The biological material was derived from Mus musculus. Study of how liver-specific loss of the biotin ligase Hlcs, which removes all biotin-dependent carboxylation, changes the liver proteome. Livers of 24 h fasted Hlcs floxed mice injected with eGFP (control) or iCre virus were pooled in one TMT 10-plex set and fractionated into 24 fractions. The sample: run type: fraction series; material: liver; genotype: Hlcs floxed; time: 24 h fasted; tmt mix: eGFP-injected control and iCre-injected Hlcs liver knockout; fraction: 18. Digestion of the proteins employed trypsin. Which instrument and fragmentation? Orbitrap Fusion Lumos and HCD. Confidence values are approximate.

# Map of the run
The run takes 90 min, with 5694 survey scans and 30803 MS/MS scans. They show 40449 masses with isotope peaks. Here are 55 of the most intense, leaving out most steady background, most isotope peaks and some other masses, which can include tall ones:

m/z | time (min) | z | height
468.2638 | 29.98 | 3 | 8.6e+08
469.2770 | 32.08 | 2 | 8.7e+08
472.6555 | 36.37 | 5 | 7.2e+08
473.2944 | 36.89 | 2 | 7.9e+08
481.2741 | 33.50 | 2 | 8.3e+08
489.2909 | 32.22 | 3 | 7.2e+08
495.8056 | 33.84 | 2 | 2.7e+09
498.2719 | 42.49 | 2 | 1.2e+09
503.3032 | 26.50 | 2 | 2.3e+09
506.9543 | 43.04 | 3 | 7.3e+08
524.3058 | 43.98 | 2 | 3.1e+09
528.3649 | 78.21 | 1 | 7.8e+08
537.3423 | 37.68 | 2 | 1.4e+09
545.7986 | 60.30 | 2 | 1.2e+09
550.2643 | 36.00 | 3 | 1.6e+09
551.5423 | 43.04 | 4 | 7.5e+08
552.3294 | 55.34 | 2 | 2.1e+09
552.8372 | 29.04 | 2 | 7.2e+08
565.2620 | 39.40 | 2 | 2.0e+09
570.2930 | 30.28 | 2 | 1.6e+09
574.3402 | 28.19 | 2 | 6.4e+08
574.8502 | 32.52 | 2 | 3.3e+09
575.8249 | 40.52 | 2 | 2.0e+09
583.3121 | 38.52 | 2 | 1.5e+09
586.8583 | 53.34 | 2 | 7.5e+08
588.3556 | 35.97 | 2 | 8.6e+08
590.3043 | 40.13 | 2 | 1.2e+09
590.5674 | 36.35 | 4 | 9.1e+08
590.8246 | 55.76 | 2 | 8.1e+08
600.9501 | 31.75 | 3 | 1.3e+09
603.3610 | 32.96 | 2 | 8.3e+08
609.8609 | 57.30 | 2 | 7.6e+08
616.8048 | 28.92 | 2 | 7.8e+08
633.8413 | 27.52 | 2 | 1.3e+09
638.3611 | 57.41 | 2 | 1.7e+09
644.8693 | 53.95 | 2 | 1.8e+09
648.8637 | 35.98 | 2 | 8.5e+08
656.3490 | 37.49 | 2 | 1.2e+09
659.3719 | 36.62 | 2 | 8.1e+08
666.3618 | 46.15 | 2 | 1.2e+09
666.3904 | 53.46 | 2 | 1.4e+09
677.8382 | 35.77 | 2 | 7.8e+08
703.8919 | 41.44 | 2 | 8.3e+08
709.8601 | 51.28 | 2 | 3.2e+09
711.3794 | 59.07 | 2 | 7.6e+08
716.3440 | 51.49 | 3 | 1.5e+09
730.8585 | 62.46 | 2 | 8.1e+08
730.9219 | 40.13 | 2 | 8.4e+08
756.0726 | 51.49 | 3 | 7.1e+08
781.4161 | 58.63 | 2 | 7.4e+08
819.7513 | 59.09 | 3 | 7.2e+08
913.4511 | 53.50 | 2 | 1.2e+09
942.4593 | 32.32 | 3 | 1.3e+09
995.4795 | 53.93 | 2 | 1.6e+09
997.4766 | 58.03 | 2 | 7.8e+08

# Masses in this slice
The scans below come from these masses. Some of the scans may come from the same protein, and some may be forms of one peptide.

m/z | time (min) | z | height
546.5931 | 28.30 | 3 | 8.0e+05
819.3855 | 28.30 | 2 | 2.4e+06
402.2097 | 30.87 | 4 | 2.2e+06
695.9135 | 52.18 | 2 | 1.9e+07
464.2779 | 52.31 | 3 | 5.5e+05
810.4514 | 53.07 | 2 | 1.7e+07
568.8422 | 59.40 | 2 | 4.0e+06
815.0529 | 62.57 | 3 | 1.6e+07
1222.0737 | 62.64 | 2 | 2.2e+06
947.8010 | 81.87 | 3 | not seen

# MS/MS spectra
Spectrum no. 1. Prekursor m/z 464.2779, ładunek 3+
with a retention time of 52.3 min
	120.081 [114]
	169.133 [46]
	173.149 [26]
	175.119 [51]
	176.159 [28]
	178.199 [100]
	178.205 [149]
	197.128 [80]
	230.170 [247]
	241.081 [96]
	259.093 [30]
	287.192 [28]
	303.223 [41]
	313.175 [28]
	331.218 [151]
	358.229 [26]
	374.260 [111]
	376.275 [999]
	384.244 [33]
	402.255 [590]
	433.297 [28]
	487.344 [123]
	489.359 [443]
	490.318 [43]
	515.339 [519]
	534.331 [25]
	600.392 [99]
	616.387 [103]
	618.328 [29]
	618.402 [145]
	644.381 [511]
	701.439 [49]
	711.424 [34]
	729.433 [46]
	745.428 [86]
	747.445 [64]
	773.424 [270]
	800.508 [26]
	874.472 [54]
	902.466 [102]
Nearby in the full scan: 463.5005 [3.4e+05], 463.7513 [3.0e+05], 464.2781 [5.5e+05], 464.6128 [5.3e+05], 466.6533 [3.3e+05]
Likeliest peptide: [TMT6plex]-TALEEEIK[TMT6plex]
Estimated probability: 0.99
Protein: Ras GTPase-activating-like protein IQGAP2 (Iqgap2, Q3UQ44)
Interpreted peaks: 376.275 y1; 489.359 y2; 618.402 y3; 747.445 y4; 331.218 b1; 402.255 b2; 515.339 b3; 644.381 b4; 773.424 b5; 902.466 b6; 600.392 y3-H2O; 729.433 y4-H2O; 384.244 b2-H2O; 303.223 a1; 374.260 a2; 487.344 a3; 616.387 a4; 745.428 a5; 874.472 a6; 241.081 internal-EE-H2O; 259.093 internal-EE; 230.170 tag ion

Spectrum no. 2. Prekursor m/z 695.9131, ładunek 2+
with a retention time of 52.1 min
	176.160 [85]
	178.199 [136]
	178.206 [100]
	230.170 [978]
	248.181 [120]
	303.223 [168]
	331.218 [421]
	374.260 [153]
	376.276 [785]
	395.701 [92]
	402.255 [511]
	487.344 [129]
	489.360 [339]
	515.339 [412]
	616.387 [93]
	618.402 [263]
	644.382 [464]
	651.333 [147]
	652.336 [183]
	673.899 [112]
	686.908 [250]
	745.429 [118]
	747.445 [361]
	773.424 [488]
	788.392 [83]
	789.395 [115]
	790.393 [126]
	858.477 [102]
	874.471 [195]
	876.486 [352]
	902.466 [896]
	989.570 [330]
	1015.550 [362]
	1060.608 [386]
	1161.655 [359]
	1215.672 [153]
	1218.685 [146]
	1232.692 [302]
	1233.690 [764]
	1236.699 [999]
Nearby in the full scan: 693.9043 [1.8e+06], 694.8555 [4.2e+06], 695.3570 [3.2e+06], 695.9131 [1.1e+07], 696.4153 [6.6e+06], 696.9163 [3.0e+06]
The same neutral mass as scan 1, at another charge and at about the same time. Shared peaks include scan 1's b3, b4, b5, b6, y1, y2, y3 and y4.
Likeliest peptide: [TMT6plex]-TALEEEIK[TMT6plex]
Estimated probability: 0.99
Protein: Ras GTPase-activating-like protein IQGAP2 (Iqgap2, Q3UQ44)
Interpreted peaks: 376.276 y1; 489.360 y2; 618.402 y3; 747.445 y4; 876.486 y5; 989.570 y6; 1060.608 y7; 331.218 b1; 402.255 b2; 515.339 b3; 644.382 b4; 773.424 b5; 902.466 b6; 1015.550 b7; 858.477 y5-H2O; 303.223 a1; 374.260 a2; 487.344 a3; 616.387 a4; 745.429 a5; 874.471 a6; 686.908 prec-H2O^2; 230.170 tag ion

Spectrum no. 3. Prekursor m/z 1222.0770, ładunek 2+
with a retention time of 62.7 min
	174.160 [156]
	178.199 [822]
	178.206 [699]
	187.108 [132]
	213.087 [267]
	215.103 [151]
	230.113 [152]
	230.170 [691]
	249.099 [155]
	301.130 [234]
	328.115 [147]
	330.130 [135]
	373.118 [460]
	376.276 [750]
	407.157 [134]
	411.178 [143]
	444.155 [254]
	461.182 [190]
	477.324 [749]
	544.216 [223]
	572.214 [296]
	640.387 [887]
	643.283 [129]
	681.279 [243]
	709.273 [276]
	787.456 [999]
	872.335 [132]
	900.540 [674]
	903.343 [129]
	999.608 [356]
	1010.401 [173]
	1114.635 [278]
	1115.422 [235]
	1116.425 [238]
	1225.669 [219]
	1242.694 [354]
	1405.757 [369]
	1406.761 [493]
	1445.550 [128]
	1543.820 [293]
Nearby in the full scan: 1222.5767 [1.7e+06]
Likeliest peptide: DVDPDC[Carbamidomethyl]AQHYQDVLFYTK[TMT6plex]
Estimated probability: 0.99
Protein: Ras GTPase-activating-like protein IQGAP2 (Iqgap2, Q3UQ44)
Interpreted peaks: 376.276 y1; 477.324 y2; 640.387 y3; 787.456 y4; 900.540 y5; 999.608 y6; 1114.635 y7; 1242.694 y8; 1405.757 y9; 215.103 b2; 330.130 b3; 1225.669 y8-NH3; 187.108 a2; 213.087 internal-DP; 301.130 internal-HY; 328.115 internal-DPD; 373.118 internal-PDC[Carbamidomethyl]; 407.157 internal-YQD; 444.155 internal-PDC[Carbamidomethyl]A; 544.216 internal-HYQD; 572.214 internal-PDC[Carbamidomethyl]AQ; 709.273 internal-PDC[Carbamidomethyl]AQH; 230.170 tag ion; 1406.761 y9 M+1

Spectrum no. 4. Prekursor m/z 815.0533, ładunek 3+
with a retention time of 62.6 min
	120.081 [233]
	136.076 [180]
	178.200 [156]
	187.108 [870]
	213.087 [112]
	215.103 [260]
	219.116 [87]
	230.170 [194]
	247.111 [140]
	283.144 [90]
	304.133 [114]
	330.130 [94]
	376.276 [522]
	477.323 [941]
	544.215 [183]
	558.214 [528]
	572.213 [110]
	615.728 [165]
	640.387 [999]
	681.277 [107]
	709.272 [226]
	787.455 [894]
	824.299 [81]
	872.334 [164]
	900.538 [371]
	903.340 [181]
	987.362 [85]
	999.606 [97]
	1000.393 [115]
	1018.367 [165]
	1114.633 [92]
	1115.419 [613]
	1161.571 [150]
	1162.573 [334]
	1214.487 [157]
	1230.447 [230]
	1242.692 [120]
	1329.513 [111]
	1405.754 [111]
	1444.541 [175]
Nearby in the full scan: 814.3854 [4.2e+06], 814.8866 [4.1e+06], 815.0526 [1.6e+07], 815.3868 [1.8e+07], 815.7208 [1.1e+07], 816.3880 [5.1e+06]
Same neutral mass as scan 3, at another charge and at about the same time. The peaks in common include scan 3's y2, y3, y4, y5, y6, y7, y8 and y9.
Likeliest peptide: DVDPDC[Carbamidomethyl]AQHYQDVLFYTK[TMT6plex]
Estimated probability: 0.99
Protein: Ras GTPase-activating-like protein IQGAP2 (Iqgap2, Q3UQ44)
Interpreted peaks: 376.276 y1; 477.323 y2; 640.387 y3; 787.455 y4; 900.538 y5; 999.606 y6; 1114.633 y7; 1242.692 y8; 1405.754 y9; 215.103 b2; 330.130 b3; 1329.513 b11; 1444.541 b12; 187.108 a2; 213.087 internal-DP; 544.215 internal-HYQD; 572.213 internal-PDC[Carbamidomethyl]AQ; 709.272 internal-PDC[Carbamidomethyl]AQH; 120.081 imm(F); 136.076 imm(Y); 230.170 tag ion

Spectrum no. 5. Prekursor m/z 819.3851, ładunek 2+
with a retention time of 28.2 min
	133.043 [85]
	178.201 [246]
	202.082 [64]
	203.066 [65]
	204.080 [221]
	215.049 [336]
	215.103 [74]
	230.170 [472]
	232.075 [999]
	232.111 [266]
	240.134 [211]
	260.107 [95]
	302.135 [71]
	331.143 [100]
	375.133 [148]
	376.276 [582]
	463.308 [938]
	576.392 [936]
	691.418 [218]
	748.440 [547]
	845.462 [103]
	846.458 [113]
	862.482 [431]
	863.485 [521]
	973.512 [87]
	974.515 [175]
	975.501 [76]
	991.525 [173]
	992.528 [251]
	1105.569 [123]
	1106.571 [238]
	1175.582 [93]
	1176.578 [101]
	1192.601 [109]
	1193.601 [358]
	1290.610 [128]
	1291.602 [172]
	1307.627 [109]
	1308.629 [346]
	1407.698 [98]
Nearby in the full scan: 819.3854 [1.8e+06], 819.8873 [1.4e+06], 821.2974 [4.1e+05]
Likeliest peptide: AC[Carbamidomethyl]VDSNENGDLSK[TMT6plex]
Estimated probability: 0.99
Protein: Tripeptidyl-peptidase 2 (Tpp2, Q64514)
Interpreted peaks: 376.276 y1; 463.308 y2; 576.392 y3; 691.418 y4; 748.440 y5; 862.482 y6; 991.525 y7; 1105.569 y8; 1192.601 y9; 1307.627 y10; 232.075 b2; 331.143 b3; 845.462 y6-NH3; 973.512 y7-H2O; 1175.582 y9-NH3; 1290.610 y10-NH3; 204.080 a2; 202.082 internal-SN; 203.066 internal-DS; 215.103 internal-VD; 232.111 internal-C[Carbamidomethyl]V-CO; 260.107 internal-C[Carbamidomethyl]V; 302.135 internal-VDS; 375.133 internal-C[Carbamidomethyl]VD; 133.043 imm(C(cam)); 230.170 tag ion; 1176.578 y9-NH3 M+1; 1291.602 y10-NH3 M+1

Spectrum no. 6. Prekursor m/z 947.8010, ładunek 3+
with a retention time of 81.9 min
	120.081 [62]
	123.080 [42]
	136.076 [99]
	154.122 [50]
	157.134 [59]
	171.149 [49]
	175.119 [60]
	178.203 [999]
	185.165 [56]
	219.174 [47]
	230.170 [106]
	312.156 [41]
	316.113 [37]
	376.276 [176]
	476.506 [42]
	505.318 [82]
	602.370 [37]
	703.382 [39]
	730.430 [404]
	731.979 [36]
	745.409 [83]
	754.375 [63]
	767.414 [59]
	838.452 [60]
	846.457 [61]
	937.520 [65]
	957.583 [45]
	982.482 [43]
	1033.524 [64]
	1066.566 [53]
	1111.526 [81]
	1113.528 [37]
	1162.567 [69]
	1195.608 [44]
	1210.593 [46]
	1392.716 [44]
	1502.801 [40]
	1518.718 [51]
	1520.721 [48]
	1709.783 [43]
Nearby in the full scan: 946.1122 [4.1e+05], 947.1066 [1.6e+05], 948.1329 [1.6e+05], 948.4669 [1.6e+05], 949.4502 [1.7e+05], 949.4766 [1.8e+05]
Likeliest peptide: [TMT6plex]-ESWLTGEEIEDIVEEVTSDYIR
Estimated probability: 0.90
Protein: Ras GTPase-activating-like protein IQGAP2 (Iqgap2, Q3UQ44)
Interpreted peaks: 175.119 y1; 754.375 y6; 982.482 y8; 1111.526 y9; 1210.593 y10; 745.409 b4; 846.457 b5; 1518.718 b11; 136.076 imm(Y); 230.170 tag ion

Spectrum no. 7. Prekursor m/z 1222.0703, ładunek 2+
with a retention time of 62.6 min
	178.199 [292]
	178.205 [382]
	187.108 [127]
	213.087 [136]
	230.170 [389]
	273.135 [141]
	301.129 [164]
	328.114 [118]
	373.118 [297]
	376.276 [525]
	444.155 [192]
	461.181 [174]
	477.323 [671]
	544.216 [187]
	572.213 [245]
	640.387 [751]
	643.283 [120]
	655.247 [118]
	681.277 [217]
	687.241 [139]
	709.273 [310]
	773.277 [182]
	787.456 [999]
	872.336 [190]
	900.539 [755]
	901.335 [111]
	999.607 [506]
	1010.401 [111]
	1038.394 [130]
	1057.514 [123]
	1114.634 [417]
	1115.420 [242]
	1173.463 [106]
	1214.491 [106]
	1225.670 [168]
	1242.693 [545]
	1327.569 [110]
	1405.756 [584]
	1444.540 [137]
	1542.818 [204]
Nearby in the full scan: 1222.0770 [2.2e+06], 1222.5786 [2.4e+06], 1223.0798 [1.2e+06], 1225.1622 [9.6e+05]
The same neutral mass as scan 4, at another charge and at about the same time. The peaks in common include that scan's y2, y3, y4, y5, y6, y7, y8 and y9.
Likeliest peptide: DVDPDC[Carbamidomethyl]AQHYQDVLFYTK[TMT6plex]
Estimated probability: 0.99
Protein: Ras GTPase-activating-like protein IQGAP2 (Iqgap2, Q3UQ44)
Interpreted peaks: 376.276 y1; 477.323 y2; 640.387 y3; 787.456 y4; 900.539 y5; 999.607 y6; 1114.634 y7; 1242.693 y8; 1405.756 y9; 1542.818 y10; 1057.514 y15^2; 773.277 b7; 901.335 b8; 1038.394 b9; 1444.540 b12; 1225.670 y8-NH3; 187.108 a2; 1010.401 a9; 213.087 internal-DP; 273.135 internal-HY-CO; 301.129 internal-HY; 328.114 internal-DPD; 373.118 internal-PDC[Carbamidomethyl]; 444.155 internal-PDC[Carbamidomethyl]A; 544.216 internal-HYQD; 572.213 internal-PDC[Carbamidomethyl]AQ; 709.273 internal-PDC[Carbamidomethyl]AQH; 230.170 tag ion

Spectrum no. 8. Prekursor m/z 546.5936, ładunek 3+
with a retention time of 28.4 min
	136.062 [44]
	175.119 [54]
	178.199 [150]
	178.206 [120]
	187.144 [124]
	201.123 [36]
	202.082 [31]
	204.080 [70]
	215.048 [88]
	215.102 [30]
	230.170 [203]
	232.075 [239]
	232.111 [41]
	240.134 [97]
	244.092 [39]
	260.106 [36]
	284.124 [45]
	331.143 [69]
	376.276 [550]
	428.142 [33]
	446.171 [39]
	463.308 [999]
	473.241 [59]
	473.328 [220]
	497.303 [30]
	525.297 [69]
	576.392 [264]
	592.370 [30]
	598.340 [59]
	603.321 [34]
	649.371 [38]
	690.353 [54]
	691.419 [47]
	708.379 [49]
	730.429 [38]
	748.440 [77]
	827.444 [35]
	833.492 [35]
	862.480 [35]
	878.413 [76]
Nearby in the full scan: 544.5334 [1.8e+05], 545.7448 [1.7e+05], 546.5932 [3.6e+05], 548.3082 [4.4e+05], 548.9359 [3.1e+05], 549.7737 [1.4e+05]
The same neutral mass as scan 5, at another charge and at about the same time. Recurring here: scan 5's b2, b3, y1, y2, y3, y4, y5 and y6.
Likeliest peptide: AC[Carbamidomethyl]VDSNENGDLSK[TMT6plex]
Estimated probability: 0.99
Protein: Tripeptidyl-peptidase 2 (Tpp2, Q64514)
Interpreted peaks: 376.276 y1; 463.308 y2; 576.392 y3; 691.419 y4; 748.440 y5; 862.480 y6; 232.075 b2; 331.143 b3; 446.171 b4; 730.429 y5-H2O; 204.080 a2; 201.123 internal-LS; 202.082 internal-SN; 215.102 internal-VD; 232.111 internal-C[Carbamidomethyl]V-CO; 244.092 internal-NE; 260.106 internal-C[Carbamidomethyl]V; 230.170 tag ion

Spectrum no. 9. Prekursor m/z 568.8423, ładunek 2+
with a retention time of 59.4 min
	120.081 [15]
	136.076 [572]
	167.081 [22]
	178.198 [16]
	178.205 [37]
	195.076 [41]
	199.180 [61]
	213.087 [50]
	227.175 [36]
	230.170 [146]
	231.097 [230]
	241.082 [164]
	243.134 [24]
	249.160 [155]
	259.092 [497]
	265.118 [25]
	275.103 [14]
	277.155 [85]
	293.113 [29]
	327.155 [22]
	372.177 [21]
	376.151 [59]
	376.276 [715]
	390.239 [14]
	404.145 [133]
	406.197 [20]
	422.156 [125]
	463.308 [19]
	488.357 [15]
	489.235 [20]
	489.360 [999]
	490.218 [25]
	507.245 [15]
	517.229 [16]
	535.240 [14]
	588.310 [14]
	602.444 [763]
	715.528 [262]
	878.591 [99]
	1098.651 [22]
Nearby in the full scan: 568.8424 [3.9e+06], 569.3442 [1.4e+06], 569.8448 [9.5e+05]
Likeliest peptide: EEYLLLK[TMT6plex]
Estimated probability: 0.99
Protein: Ras GTPase-activating-like protein IQGAP2 (Iqgap2, Q3UQ44)
Interpreted peaks: 376.276 y1; 489.360 y2; 602.444 y3; 715.528 y4; 878.591 y5; 259.092 b2; 422.156 b3; 535.240 b4; 241.082 b2-H2O; 404.145 b3-H2O; 517.229 b4-H2O; 231.097 a2; 507.245 a4; 199.180 internal-LL-CO; 227.175 internal-LL; 249.160 internal-YL-CO; 265.118 internal-EY-CO; 275.103 internal-EY-H2O; 277.155 internal-YL; 293.113 internal-EY; 390.239 internal-YLL; 406.197 internal-EYL; 136.076 imm(Y); 230.170 tag ion

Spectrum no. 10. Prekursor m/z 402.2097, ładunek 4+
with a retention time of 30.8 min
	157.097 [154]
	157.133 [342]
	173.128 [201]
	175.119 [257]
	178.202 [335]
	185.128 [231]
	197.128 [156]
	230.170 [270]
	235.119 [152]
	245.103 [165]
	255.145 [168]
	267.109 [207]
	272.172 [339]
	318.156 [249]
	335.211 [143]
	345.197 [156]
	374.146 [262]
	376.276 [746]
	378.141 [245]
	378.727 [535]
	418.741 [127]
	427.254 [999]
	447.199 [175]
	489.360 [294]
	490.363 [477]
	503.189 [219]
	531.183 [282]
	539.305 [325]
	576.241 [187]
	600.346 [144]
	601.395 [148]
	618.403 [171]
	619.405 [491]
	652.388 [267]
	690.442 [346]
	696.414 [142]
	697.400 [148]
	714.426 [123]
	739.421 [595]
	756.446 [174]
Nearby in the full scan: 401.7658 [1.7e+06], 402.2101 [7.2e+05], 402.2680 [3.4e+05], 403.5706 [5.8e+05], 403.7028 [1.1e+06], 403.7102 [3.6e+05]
Likeliest peptide: M[Oxidation]PHEELPSLQRPR
Estimated probability: 0.70
Protein: Ras GTPase-activating-like protein IQGAP2 (Iqgap2, Q3UQ44), if the peptide is right
Interpreted peaks: 175.119 y1; 272.172 y2; 335.211 y5^2; 756.446 y6; 378.727 y6^2; 427.254 y7^2; 255.145 y2-NH3; 539.305 y4-NH3; 652.388 y5-NH3; 739.421 y6-NH3; 418.741 y7-NH3^2; 318.156 b3-CH4SO; 447.199 b4-CH4SO; 576.241 b5-CH4SO

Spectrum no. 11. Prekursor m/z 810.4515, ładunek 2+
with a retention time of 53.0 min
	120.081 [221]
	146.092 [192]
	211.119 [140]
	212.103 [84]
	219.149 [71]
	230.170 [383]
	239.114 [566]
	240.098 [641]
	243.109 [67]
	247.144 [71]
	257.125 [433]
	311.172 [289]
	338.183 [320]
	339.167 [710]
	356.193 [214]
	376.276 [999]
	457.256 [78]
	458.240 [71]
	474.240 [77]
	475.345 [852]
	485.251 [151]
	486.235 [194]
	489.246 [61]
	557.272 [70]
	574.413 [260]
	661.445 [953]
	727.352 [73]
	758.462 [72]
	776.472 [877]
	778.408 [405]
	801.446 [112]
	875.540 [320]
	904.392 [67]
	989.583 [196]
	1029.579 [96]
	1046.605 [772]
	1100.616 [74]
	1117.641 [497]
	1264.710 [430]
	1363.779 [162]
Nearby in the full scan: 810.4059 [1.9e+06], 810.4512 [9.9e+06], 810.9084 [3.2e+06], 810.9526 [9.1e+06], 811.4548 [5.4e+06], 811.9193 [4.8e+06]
Likeliest peptide: QQVFAGNVDSVVK[TMT6plex]
Estimated probability: 0.99
Protein: Ras GTPase-activating-like protein IQGAP2 (Iqgap2, Q3UQ44)
Interpreted peaks: 376.276 y1; 475.345 y2; 574.413 y3; 661.445 y4; 776.472 y5; 875.540 y6; 989.583 y7; 1046.605 y8; 1117.641 y9; 1264.710 y10; 1363.779 y11; 257.125 b2; 356.193 b3; 758.462 y5-H2O; 1029.579 y8-NH3; 1100.616 y9-NH3; 239.114 b2-H2O; 240.098 b2-NH3; 338.183 b3-H2O; 339.167 b3-NH3; 485.251 b4-H2O; 486.235 b4-NH3; 557.272 b5-NH3; 727.352 b7-H2O; 801.446 prec-H2O^2; 219.149 internal-VF-CO; 243.109 internal-AGN; 247.144 internal-VF; 120.081 imm(F); 230.170 tag ion

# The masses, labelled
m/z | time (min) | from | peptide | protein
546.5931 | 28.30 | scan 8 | AC[Carbamidomethyl]VDSNENGDLSK[TMT6plex] | Tpp2
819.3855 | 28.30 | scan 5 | AC[Carbamidomethyl]VDSNENGDLSK[TMT6plex] | Tpp2
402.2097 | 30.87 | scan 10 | M[Oxidation]PHEELPSLQRPR (uncertain) | Iqgap2, if the peptide is right
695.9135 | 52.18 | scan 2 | [TMT6plex]-TALEEEIK[TMT6plex] | Iqgap2
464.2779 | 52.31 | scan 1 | [TMT6plex]-TALEEEIK[TMT6plex] | Iqgap2
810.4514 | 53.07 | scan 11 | QQVFAGNVDSVVK[TMT6plex] | Iqgap2
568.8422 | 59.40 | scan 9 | EEYLLLK[TMT6plex] | Iqgap2
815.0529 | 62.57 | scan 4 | DVDPDC[Carbamidomethyl]AQHYQDVLFYTK[TMT6plex] | Iqgap2
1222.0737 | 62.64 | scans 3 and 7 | DVDPDC[Carbamidomethyl]AQHYQDVLFYTK[TMT6plex] | Iqgap2
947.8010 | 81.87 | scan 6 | [TMT6plex]-ESWLTGEEIEDIVEEVTSDYIR | Iqgap2

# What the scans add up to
- Scans 1, 2, 3, 4, 6, 7, 9 and 11: 5 peptides of Ras GTPase-activating-like protein IQGAP2 (Iqgap2, Q3UQ44). These scans cover residues 485-502, 632-653, 714-726, 931-937 and 941-948 of its 1575 residues. Scan 10 may belong here too.